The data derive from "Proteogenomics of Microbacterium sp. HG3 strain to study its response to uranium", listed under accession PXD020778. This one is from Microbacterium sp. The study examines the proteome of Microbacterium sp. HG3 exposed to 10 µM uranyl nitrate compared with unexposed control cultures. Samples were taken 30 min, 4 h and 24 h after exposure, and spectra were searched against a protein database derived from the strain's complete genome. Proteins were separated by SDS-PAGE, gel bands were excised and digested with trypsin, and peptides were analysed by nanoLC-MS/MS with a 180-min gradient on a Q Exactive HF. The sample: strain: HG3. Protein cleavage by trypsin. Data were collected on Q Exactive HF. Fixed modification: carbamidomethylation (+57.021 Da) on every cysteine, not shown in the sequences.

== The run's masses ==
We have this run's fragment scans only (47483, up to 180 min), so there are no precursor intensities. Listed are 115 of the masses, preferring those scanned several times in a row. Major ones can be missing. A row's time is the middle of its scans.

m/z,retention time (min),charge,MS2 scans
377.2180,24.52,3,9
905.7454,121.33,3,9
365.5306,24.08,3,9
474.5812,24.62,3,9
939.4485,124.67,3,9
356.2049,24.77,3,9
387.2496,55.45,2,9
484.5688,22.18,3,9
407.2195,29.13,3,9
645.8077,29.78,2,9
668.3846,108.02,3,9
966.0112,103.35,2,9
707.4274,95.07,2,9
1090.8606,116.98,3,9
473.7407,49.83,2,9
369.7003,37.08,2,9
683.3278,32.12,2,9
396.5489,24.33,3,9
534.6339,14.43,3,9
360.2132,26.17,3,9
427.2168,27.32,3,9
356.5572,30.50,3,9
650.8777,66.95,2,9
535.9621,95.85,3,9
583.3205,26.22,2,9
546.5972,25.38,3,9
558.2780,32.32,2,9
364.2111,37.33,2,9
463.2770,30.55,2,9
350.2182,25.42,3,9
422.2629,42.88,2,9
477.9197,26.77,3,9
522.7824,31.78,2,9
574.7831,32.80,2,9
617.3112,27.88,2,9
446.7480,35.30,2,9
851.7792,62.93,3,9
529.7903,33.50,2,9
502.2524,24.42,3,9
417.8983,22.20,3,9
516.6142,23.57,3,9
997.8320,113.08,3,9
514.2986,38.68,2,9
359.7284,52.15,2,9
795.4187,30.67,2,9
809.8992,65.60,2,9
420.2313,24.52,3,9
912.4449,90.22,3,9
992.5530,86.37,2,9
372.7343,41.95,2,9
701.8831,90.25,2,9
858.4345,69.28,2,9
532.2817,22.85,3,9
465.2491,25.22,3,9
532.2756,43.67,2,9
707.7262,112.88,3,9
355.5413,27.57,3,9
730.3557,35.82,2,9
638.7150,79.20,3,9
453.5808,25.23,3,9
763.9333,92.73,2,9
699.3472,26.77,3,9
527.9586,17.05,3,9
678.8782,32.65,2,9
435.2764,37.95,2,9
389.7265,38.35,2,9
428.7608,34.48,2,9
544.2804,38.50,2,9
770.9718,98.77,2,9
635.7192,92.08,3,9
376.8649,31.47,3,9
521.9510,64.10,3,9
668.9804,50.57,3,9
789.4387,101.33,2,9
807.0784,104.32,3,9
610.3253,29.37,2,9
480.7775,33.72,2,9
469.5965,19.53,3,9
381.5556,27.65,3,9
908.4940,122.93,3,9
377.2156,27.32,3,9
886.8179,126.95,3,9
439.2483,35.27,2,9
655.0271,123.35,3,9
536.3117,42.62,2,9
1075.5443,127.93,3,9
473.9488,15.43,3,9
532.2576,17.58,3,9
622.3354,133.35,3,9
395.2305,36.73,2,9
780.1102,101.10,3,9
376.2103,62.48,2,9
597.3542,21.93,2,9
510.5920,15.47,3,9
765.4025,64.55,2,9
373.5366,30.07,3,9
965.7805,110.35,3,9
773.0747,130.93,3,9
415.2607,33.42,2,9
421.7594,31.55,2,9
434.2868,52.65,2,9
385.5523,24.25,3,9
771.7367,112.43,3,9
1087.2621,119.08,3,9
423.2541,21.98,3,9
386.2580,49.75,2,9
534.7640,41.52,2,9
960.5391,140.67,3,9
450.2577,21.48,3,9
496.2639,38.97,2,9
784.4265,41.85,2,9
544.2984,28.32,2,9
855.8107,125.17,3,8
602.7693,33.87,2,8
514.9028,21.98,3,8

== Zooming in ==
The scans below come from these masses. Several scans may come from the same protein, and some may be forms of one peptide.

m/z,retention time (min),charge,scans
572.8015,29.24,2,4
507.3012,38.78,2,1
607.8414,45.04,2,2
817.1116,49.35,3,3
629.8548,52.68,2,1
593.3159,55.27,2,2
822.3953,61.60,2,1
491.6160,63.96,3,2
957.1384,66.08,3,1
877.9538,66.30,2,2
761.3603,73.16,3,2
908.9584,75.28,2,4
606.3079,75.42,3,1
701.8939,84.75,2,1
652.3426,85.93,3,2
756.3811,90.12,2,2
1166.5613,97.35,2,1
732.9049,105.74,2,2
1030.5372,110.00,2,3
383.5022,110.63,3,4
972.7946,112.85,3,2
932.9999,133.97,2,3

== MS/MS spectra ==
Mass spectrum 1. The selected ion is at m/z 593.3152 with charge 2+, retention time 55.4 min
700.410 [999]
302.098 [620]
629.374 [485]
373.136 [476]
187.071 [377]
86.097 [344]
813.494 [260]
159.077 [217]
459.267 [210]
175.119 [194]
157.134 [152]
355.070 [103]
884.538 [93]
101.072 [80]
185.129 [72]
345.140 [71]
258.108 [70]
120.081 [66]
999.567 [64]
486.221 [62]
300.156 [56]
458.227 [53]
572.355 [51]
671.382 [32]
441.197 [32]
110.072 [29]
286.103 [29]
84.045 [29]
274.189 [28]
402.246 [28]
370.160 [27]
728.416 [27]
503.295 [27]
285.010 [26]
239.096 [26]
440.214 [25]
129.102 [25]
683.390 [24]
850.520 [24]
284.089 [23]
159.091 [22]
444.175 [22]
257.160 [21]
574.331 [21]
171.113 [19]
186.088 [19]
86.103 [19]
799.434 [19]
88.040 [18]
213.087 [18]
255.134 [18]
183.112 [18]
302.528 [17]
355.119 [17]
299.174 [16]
Possible sequences: {"DADAIAGLGQVR": 0.75, "DADALAGLGQVR": 0.25}
Matched peaks for the first candidate: 700.41 y7+ | 302.10 b3+ | 629.37 y6+ | 373.14 b4+ | 187.07 b2+ | 86.10 immonium L/I | 813.49 y8+ | 159.08 a2+ | 459.27 y4+ | 175.12 y1+ | 157.13 internal AI-CO | 884.54 y9+ | 101.07 immonium Q | 185.13 internal AI | 345.14 a4+ | 258.11 internal ADA | 999.57 y10+ | 486.22 b5+ | 300.16 internal DAI | 458.23 a5+ | 572.36 y5+ | 84.05 immonium Q-NH3 | 274.19 y2+ | 402.25 y3+ | 683.39 y7-NH3+ | 284.09 b3-H2O+ | 257.16 y2-NH3+ | 171.11 internal GL | 186.09 internal GQ | 88.04 a1+ | 299.17 internal LGQ

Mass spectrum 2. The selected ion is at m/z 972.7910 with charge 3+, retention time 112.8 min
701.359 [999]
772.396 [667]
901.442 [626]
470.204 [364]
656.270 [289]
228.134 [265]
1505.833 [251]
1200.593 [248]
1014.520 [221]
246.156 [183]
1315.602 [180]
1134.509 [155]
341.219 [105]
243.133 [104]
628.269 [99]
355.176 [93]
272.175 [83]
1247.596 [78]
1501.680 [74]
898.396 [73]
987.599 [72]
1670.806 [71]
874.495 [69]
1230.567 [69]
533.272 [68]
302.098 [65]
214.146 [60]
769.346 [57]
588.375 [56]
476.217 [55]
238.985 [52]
Possible sequences: {"WIETEFVNDIPAWDGELEAPAASEAR": 0.90}
Matched peaks: 701.36 y7+ | 772.40 y8+ | 901.44 y9+ | 470.20 internal PAWD | 656.27 internal PAWDGE | 1200.59 y12+ | 1014.52 y10+ | 246.16 y2+ | 1315.60 y13+ | 1134.51 b9+ | 243.13 internal IE | 355.18 internal PAW | 272.18 a2+ | 1247.60 b10+ | 1501.68 y14+ | 1230.57 b10-NH3+ | 533.27 y5+ | 302.10 internal DGE | 476.22 internal FVND

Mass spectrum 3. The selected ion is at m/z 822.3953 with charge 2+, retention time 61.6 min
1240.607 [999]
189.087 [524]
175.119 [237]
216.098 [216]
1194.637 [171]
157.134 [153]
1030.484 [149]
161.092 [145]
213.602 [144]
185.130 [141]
Possible sequences: {"TSSQPLYFESIDEK": 0.60}
Matched peaks: 1240.61 y10+ | 189.09 b2+ | 216.10 internal SQ | 1030.48 y8+ | 161.09 a2+

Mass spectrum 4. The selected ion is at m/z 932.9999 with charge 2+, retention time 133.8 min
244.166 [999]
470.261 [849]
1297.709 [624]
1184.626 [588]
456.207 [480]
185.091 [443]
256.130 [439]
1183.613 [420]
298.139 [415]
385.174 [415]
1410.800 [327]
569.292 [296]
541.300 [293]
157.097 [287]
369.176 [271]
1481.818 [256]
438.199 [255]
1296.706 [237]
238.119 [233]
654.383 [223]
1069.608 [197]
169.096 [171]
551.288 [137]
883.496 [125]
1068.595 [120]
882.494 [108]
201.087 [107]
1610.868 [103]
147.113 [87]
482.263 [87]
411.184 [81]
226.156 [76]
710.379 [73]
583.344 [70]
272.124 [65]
Possible sequences: {"SPAEALLDSVLDALPEPK": 0.99}
Matched peaks: 244.17 y2+ | 470.26 y4+ | 1184.63 y11+ isotope | 456.21 b5+ | 185.09 b2+ | 256.13 b3+ | 1183.61 y11+ | 298.14 internal PAE | 385.17 b4+ | 569.29 b6+ | 541.30 a6+ | 157.10 a2+ | 369.18 internal PAEA | 438.20 b5-H2O+ | 1296.71 y12+ | 238.12 b3-H2O+ | 654.38 y6+ | 169.10 internal PA | 551.29 b6-H2O+ | 1068.60 y10+ | 882.49 y8+ | 201.09 internal AE | 147.11 y1+ | 482.26 internal PAEAL | 226.16 y2-H2O+ | 583.34 y5+ | 272.12 internal AEA

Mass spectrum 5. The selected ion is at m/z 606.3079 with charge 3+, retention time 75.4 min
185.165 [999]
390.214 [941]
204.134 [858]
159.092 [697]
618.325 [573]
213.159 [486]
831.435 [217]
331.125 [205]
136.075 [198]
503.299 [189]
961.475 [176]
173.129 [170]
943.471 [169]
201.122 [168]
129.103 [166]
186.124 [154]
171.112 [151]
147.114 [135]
Possible sequences: {"VITNDGGSIENVDIWGK": 0.90}
Matched peaks: 185.17 a2+ | 390.21 y3+ | 204.13 y2+ | 159.09 immonium W | 618.33 y5+ | 213.16 b2+ | 831.44 y7+ | 331.13 internal TND | 503.30 y4+ | 173.13 internal SI-CO | 201.12 internal SI | 129.10 y1-H2O+ | 186.12 y2-H2O+ | 147.11 y1+

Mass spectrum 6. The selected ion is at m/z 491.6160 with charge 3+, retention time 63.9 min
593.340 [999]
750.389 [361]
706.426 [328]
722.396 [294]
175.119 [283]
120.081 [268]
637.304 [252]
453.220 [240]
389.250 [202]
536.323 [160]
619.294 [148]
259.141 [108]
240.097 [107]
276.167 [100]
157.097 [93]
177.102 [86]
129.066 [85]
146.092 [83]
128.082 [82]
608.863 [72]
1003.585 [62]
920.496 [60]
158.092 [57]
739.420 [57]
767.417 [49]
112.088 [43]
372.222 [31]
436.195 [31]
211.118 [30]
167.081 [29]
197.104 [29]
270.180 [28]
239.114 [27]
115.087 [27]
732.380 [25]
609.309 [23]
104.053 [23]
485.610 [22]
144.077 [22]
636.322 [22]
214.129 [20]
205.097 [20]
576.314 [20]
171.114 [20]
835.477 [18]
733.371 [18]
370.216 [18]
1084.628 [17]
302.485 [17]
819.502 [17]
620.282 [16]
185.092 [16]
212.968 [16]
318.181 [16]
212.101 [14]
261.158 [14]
Possible sequences: {"QQGRPSIIGFLTR": 0.99}
Matched peaks: 593.34 y5+ | 750.39 b7-NH3+ | 706.43 y6+ | 175.12 y1+ | 120.08 immonium F | 637.30 b6-NH3+ | 453.22 b4-NH3+ | 389.25 y3+ | 536.32 y4+ | 259.14 y2-NH3+ | 240.10 b2-NH3+ | 276.17 y2+ | 157.10 internal PS-CO | 177.10 internal GF-CO | 608.86 y11++ | 1003.59 y9+ | 920.50 b9-NH3+ | 158.09 y1-NH3+ | 739.42 a7+ | 767.42 b7+ | 112.09 immonium R-NH3 | 372.22 y3-NH3+ | 167.08 internal PS-H2O | 239.11 b2-H2O+ | 485.61 precursor-H2O+++ | 636.32 b6-H2O+ | 214.13 internal GR | 205.10 internal GF | 576.31 y5-NH3+ | 171.11 internal IG | 819.50 y7+ | 185.09 internal PS | 318.18 internal IGF | 261.16 internal FL

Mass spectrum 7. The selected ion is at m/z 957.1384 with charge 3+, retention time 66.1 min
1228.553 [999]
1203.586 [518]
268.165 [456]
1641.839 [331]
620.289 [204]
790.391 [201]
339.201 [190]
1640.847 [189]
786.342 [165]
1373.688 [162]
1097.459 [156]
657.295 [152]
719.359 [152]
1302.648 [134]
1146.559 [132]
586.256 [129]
Possible sequences: {"RGDADAAENQSLPAVAVGDQLAVSDAEAK isolated at M+1": 0.90}
Matched peaks: 1228.55 b12+ | 1203.59 y12+ | 268.17 internal PAV | 1641.84 y17+ isotope | 620.29 y6+ | 790.39 y8+ | 339.20 internal PAVA | 1640.85 y17+ | 786.34 b8+ | 1373.69 y14+ | 1097.46 b11-H2O+ | 657.30 b7+ | 719.36 y7+ | 1302.65 y13+ | 1146.56 y11+ | 586.26 b6+

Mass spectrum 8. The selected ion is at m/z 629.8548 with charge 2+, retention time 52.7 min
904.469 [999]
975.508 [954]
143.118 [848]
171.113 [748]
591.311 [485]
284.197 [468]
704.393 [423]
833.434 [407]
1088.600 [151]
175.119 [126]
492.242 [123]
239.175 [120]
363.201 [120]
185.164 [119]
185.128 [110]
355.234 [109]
Possible sequences: {"AVIAAEIVETSR": 0.99}
Matched peaks: 904.47 y8+ | 975.51 y9+ | 143.12 a2+ | 171.11 b2+ | 591.31 y5+ | 284.20 b3+ | 704.39 y6+ | 833.43 y7+ | 1088.60 y10+ | 175.12 y1+ | 492.24 y4+ | 363.20 y3+ | 185.13 internal IA | 355.23 b4+

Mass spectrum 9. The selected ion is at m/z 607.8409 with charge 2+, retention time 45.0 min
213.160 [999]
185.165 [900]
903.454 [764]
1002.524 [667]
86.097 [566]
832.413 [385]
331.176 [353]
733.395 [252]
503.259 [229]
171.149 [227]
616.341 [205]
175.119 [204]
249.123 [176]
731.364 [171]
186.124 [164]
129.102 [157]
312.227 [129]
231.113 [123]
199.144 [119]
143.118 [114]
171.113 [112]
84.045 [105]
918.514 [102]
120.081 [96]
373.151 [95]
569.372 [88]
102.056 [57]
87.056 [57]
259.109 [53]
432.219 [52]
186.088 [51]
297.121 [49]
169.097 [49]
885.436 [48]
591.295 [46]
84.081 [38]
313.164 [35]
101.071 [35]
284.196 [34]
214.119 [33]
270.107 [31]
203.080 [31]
Possible sequences: {"VLVATDLAQER": 0.99}
Matched peaks: 213.16 b2+ | 185.17 a2+ | 903.45 y8+ | 1002.52 y9+ | 86.10 immonium L/I | 832.41 y7+ | 503.26 y4+ | 616.34 y5+ | 175.12 y1+ | 731.36 y6+ | 312.23 b3+ | 143.12 internal VA-CO | 171.11 internal VA | 84.05 immonium E-H2O | 102.06 immonium E | 432.22 y3+ | 885.44 y8-H2O+ | 101.07 immonium Q | 284.20 internal LVA

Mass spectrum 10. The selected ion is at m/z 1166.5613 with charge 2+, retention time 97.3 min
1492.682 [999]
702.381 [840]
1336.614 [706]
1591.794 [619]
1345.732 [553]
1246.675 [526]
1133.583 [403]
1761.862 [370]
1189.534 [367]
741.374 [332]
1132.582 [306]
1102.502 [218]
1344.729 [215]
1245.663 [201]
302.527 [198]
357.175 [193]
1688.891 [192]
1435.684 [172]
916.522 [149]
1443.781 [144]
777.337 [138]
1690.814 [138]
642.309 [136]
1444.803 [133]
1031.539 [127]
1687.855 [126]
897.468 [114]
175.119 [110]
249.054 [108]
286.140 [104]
Possible sequences: {"GEVDAVAVVGVFSPIDESQEER": 0.90}
Matched peaks: 1492.68 y13+ | 1336.61 y11+ | 1761.86 y16+ | 1189.53 y10+ | 741.37 b8+ | 1102.50 y9+ | 777.34 y6+ | 1690.81 y15+ | 642.31 b7+ | 897.47 b10+ | 175.12 y1+ | 286.14 b3+
Probable co-eluting peptide: LQDSSIDEVVITDTIPLTESR, charge 2, m/z 1166.10; its peaks: 357.18 b3+ | 702.38 y6+ | 1031.54 y9+ | 1132.58 y10+ | 1245.66 y11+ | 1344.73 y12+

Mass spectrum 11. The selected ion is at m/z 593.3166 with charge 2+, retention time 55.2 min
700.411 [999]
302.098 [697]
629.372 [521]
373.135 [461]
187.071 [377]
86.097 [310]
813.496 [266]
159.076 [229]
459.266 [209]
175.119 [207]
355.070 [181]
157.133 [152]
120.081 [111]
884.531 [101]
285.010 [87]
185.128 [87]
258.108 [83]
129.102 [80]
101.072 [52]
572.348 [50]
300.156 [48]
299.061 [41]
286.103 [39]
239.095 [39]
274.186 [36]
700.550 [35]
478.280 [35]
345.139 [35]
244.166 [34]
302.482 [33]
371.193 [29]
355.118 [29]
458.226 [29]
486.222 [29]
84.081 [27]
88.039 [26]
Possible sequences: {"DADAIAGLGQVR": 0.75, "DADALAGLGQVR": 0.25}
Matched peaks for the first candidate: 700.41 y7+ | 302.10 b3+ | 629.37 y6+ | 373.14 b4+ | 187.07 b2+ | 86.10 immonium L/I | 813.50 y8+ | 159.08 a2+ | 459.27 y4+ | 175.12 y1+ | 157.13 internal AI-CO | 884.53 y9+ | 185.13 internal AI | 258.11 internal ADA | 101.07 immonium Q | 572.35 y5+ | 300.16 internal DAI | 274.19 y2+ | 345.14 a4+ | 371.19 internal ADAI | 458.23 a5+ | 486.22 b5+ | 88.04 a1+

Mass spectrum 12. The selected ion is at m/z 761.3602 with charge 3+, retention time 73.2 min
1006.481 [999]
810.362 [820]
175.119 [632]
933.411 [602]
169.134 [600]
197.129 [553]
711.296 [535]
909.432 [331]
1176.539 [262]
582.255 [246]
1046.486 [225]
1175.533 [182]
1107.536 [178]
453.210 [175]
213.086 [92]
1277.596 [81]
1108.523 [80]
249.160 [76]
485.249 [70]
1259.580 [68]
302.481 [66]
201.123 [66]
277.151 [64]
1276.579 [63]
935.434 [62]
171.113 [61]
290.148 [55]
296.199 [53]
Possible sequences: {"YLAHGFDEIETPVVEEYDR": 0.99}
Matched peaks: 1006.48 y8+ | 810.36 y6+ | 175.12 y1+ | 933.41 b8+ | 169.13 internal PV-CO | 197.13 internal PV | 711.30 y5+ | 909.43 y7+ | 1176.54 b10+ isotope | 582.26 y4+ | 1046.49 b9+ | 1175.53 b10+ | 1107.54 y9+ | 453.21 y3+ | 249.16 a2+ | 485.25 b4+ | 277.15 b2+ | 1276.58 b11+ | 290.15 y2+ | 296.20 internal PVV

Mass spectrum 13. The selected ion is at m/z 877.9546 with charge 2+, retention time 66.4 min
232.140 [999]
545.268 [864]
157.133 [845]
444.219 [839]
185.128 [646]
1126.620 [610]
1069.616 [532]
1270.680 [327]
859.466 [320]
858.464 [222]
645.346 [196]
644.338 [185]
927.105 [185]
Possible sequences: {"AIEGDGSGPITLVTPDGR": 0.90}
Matched peaks: 232.14 y2+ | 545.27 y5+ | 157.13 a2+ | 444.22 y4+ | 185.13 b2+ | 858.46 y8+ | 644.34 y6+

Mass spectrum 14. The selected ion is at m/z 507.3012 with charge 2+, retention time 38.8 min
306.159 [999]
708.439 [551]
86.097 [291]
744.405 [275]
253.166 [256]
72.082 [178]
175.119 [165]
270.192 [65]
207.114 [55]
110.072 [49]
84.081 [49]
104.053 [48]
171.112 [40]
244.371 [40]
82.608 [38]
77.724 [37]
Possible sequences: {"LRPLIDMR": 0.90}
Matched peaks: 306.16 y2+ | 708.44 b6+ | 86.10 immonium L/I | 744.41 y6+ | 253.17 b2-NH3+ | 175.12 y1+ | 270.19 b2+ | 104.05 immonium M

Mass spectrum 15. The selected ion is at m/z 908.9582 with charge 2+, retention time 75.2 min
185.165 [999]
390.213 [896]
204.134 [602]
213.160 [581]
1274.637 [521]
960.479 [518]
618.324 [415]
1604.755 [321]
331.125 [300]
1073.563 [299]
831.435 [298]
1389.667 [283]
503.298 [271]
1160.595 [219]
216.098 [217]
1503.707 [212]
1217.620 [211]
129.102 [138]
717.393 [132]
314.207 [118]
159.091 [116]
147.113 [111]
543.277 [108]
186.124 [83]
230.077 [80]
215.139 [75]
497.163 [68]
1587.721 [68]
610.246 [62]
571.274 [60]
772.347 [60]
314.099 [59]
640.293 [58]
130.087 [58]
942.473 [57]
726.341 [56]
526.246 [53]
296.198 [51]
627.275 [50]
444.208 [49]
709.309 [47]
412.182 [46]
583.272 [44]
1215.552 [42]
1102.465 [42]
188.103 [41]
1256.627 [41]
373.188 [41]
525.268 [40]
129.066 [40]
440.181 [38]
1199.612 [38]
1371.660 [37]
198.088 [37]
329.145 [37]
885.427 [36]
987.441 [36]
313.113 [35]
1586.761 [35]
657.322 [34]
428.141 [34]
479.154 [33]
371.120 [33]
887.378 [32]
The same neutral mass as scan 5, in a different charge state and at about the same time. Recurring here: that scan's b2+, y1+, y2+, y3+, y4+, y5+ and y7+.
Possible sequences: {"VITNDGGSIENVDIWGK": 0.99}
Matched peaks: 185.17 a2+ | 390.21 y3+ | 204.13 y2+ | 213.16 b2+ | 1274.64 y12+ | 960.48 y8+ | 618.32 y5+ | 1604.76 y15+ | 331.13 internal TND | 1073.56 y9+ | 831.44 y7+ | 1389.67 y13+ | 503.30 y4+ | 1160.60 y10+ | 216.10 internal TN | 1503.71 y14+ | 1217.62 y11+ | 129.10 y1-H2O+ | 717.39 y6+ | 314.21 b3+ | 159.09 immonium W | 147.11 y1+ | 543.28 b5+ | 186.12 y2-H2O+ | 230.08 internal ND | 215.14 internal IT | 1587.72 y15-NH3+ | 640.29 b7-NH3+ | 130.09 y1-NH3+ | 942.47 y8-H2O+ | 726.34 b8-H2O+ | 526.25 b5-NH3+ | 296.20 b3-H2O+ | 444.21 internal ITND | 583.27 b6-NH3+ | 188.10 internal TN-CO | 1256.63 y12-H2O+ | 373.19 y3-NH3+ | 525.27 b5-H2O+ | 1371.66 y13-H2O+ | 198.09 internal TN-H2O | 329.15 internal NVD | 313.11 internal TND-H2O | 657.32 b7+

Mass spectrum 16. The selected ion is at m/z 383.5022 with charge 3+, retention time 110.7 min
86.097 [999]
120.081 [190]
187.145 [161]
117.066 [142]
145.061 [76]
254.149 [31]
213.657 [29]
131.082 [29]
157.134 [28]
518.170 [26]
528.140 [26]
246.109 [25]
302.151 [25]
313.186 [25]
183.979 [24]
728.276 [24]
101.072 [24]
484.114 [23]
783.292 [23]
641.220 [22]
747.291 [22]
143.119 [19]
Possible sequences: {"EGDAERGSGDR": 0.50}
Matched peaks: 246.11 y5++

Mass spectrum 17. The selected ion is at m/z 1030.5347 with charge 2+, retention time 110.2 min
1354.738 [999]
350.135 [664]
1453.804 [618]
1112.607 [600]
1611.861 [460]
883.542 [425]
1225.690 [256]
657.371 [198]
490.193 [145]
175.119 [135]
Possible sequences: {"SDFVSAVELNDLLTGGAPVR": 0.90}
Matched peaks: 1354.74 y13+ | 350.14 b3+ | 1453.80 y14+ | 1112.61 y11+ | 1611.86 y16+ | 883.54 y9+ | 1225.69 y12+ | 657.37 y7+ | 175.12 y1+

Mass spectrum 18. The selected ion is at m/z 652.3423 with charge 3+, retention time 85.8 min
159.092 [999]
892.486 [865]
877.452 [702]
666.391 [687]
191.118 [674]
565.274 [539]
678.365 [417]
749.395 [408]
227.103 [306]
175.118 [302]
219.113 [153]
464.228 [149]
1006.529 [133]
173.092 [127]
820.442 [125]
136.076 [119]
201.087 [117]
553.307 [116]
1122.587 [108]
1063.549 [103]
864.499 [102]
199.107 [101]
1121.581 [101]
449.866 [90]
Possible sequences: {"RPEAVLPEWGAALTAMSR": 0.99}
Matched peaks: 159.09 immonium W | 892.49 b8+ | 877.45 y9+ | 666.39 b6+ | 565.27 y5+ | 678.37 y6+ | 749.40 y7+ | 227.10 internal PE | 175.12 y1+ | 219.11 b4-NH3++ | 464.23 y4+ | 173.09 internal TA | 201.09 internal EA | 553.31 b5+ | 199.11 internal PE-CO

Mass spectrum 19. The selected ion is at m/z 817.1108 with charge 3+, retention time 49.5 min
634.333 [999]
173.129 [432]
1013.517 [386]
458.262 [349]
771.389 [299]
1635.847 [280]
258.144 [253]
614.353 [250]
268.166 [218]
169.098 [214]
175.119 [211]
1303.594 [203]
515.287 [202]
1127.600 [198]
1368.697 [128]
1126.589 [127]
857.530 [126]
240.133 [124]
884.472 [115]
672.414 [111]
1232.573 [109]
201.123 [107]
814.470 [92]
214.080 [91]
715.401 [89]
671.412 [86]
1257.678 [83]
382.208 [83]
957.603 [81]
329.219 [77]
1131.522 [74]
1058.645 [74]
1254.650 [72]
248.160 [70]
Possible sequences: {"TVKETGVVPAVNQIELHPAYQR": 0.99}
Matched peaks: 634.33 y5+ | 173.13 a2+ | 1013.52 y8+ | 458.26 b4+ | 771.39 y6+ | 1635.85 y14+ | 258.14 internal KE | 268.17 internal VPA | 169.10 internal PA | 175.12 y1+ | 1368.70 y11+ | 1126.59 y9+ | 240.13 internal KE-H2O | 884.47 y7+ | 201.12 b2+ | 814.47 b8+ | 715.40 b7+ | 382.21 internal PAVN | 329.22 b3+ | 1254.65 y10+

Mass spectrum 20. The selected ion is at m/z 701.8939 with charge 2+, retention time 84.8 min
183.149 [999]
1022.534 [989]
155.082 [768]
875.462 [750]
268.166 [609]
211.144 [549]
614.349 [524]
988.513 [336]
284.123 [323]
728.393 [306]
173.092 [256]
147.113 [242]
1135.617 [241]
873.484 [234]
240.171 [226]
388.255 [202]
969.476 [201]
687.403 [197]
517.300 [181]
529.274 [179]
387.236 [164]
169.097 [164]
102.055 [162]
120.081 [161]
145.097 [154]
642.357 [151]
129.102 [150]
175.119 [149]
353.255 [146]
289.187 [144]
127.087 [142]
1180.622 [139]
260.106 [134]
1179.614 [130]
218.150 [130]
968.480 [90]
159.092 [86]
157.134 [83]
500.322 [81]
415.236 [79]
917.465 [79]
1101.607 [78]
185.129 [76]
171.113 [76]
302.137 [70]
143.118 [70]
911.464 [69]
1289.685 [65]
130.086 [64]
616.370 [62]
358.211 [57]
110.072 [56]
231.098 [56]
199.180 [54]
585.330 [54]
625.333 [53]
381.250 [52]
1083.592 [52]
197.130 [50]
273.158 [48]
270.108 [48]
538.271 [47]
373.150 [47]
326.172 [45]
Possible sequences: {"IGPLFFNPEVAAK": 0.99}
Matched peaks: 183.15 internal PL-CO | 1022.53 y9+ | 155.08 internal GP | 875.46 y8+ | 268.17 b3+ | 211.14 internal PL | 614.35 y6+ | 728.39 y7+ | 147.11 y1+ | 1135.62 y10+ | 240.17 a3+ | 388.26 y4+ | 517.30 y5+ | 102.06 immonium E | 120.08 immonium F | 129.10 y1-H2O+ | 353.26 a4+ | 289.19 y3+ | 127.09 internal GP-CO | 218.15 y2+ | 415.24 internal GPLF | 171.11 b2+ | 143.12 a2+ | 1289.69 y12+ | 130.09 y1-NH3+ | 358.21 internal PLF | 381.25 b4+ | 326.17 internal PEV
Probable co-eluting peptide: ALLDTAAPAVPLGGPDLPQER, charge 3, m/z 701.05; its peaks: 175.12 y1+ | 185.13 b2+ | 529.27 y4+ | 642.36 y5+ | 911.46 y8+ | 968.48 y9+

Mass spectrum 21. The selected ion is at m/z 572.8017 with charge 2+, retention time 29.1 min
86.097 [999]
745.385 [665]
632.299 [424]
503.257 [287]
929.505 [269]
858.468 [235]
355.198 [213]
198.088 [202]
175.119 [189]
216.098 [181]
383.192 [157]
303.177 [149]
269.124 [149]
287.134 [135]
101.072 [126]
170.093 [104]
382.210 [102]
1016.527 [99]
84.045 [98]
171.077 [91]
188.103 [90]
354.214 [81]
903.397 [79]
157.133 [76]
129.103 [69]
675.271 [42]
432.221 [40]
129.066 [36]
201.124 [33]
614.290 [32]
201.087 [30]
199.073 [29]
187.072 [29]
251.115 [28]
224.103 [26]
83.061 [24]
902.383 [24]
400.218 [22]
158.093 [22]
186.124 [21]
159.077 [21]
Possible sequences: {"QSAILEAEGAR": 0.99}
Matched peaks: 86.10 immonium L/I | 745.39 y7+ | 632.30 y6+ | 503.26 y5+ | 929.51 y9+ | 858.47 y8+ | 198.09 b2-H2O+ | 175.12 y1+ | 216.10 b2+ | 383.19 b4-NH3+ | 303.18 y3+ | 269.12 b3-H2O+ | 287.13 b3+ | 101.07 a1+ | 382.21 b4-H2O+ | 1016.53 y10+ | 84.05 immonium E-H2O | 188.10 a2+ | 432.22 y4+ | 129.07 internal GA | 614.29 y6-H2O+ | 201.09 internal EA | 199.07 b2-NH3+ | 187.07 internal EG | 400.22 b4+ | 158.09 y1-NH3+ | 159.08 internal SA

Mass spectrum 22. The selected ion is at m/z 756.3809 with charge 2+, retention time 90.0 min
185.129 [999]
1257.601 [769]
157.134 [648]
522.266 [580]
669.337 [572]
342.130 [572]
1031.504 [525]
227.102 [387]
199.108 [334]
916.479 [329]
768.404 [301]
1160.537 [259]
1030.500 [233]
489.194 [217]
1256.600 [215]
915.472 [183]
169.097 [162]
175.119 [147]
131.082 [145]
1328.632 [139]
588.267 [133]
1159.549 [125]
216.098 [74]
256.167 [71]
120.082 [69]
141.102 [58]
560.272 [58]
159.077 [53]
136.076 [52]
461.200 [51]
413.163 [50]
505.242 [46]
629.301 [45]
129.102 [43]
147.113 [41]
Possible sequences: {"ALAPEDFVFPSYR": 0.99}
Matched peaks: 185.13 b2+ | 157.13 a2+ | 522.27 y4+ | 669.34 y5+ | 342.13 internal PED | 227.10 internal PE | 199.11 internal PE-CO | 768.40 y6+ | 1030.50 y8+ | 1256.60 y10+ | 915.47 y7+ | 169.10 internal AP | 175.12 y1+ | 588.27 internal PEDFV | 1159.55 y9+ | 256.17 b3+ | 120.08 immonium F | 141.10 internal AP-CO | 136.08 immonium Y | 505.24 y4-NH3+

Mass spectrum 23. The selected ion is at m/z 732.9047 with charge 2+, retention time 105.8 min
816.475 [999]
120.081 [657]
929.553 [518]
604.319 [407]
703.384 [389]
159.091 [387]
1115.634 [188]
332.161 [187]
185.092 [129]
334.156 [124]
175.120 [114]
Possible sequences: {"TTFWIIVPQGFR": 0.99}
Matched peaks: 816.48 y7+ | 120.08 immonium F | 929.55 y8+ | 604.32 y5+ | 703.38 y6+ | 159.09 immonium W | 1115.63 y9+ | 332.16 b3-H2O+ | 185.09 b2-H2O+ | 334.16 internal FW | 175.12 y1+

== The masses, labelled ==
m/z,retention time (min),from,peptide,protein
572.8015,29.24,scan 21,QSAILEAEGAR,SPFH/Band 7/PHB domain protein (A0ACD4BBE4)
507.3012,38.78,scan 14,LRPLIDMR,SPFH/Band 7/PHB domain protein (A0ACD4BBE4)
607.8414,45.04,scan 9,VLVATDLAQER,-
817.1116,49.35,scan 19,TVKETGVVPAVNQIELHPAYQR,-
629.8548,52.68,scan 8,AVIAAEIVETSR,hrpA
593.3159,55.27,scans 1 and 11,DADAIAGLGQVR (I or L uncertain),-
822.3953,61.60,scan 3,TSSQPLYFESIDEK (uncertain),-
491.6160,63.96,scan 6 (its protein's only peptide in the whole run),QQGRPSIIGFLTR,Xylose transport system permease protein XylH (A0A4Y4B780) (rests on one peptide)
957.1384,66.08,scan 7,RGDADAAENQSLPAVAVGDQLAVSDAEAK isolated at M+1,DNA topoisomerase 1 (A0A4Y4B4J7)
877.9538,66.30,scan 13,AIEGDGSGPITLVTPDGR,-
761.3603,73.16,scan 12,YLAHGFDEIETPVVEEYDR,-
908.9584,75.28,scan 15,VITNDGGSIENVDIWGK,-
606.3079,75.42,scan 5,VITNDGGSIENVDIWGK,-
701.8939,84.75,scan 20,IGPLFFNPEVAAK,Amino acid ABC transporter permease (A0A4Y4B8R8)
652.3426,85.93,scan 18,RPEAVLPEWGAALTAMSR,-
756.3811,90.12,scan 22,ALAPEDFVFPSYR,-
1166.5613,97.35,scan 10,GEVDAVAVVGVFSPIDESQEER,-
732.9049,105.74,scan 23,TTFWIIVPQGFR,Amino acid ABC transporter permease (A0A4Y4B8R8)
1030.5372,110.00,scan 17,SDFVSAVELNDLLTGGAPVR,-
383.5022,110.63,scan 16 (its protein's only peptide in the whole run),EGDAERGSGDR (uncertain),"Uncharacterized protein (A0AAD3ZXI7), if the peptide is right (rests on one peptide)"
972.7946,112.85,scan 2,WIETEFVNDIPAWDGELEAPAASEAR,-
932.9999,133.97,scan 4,SPAEALLDSVLDALPEPK,-

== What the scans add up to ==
- Scans 14 and 21: 2 peptides of SPFH/Band 7/PHB domain protein (NMQ05_09130, A0ACD4BBE4, Microbacterium maritypicum). These scans cover residues 66-73 and 205-215 of its 309 residues.
- Scans 20 and 23: 2 peptides of Amino acid ABC transporter permease (F6W70_13270, A0A4Y4B8R8, Microbacterium maritypicum). These scans cover residues 36-48 and 176-187 of its 265 residues.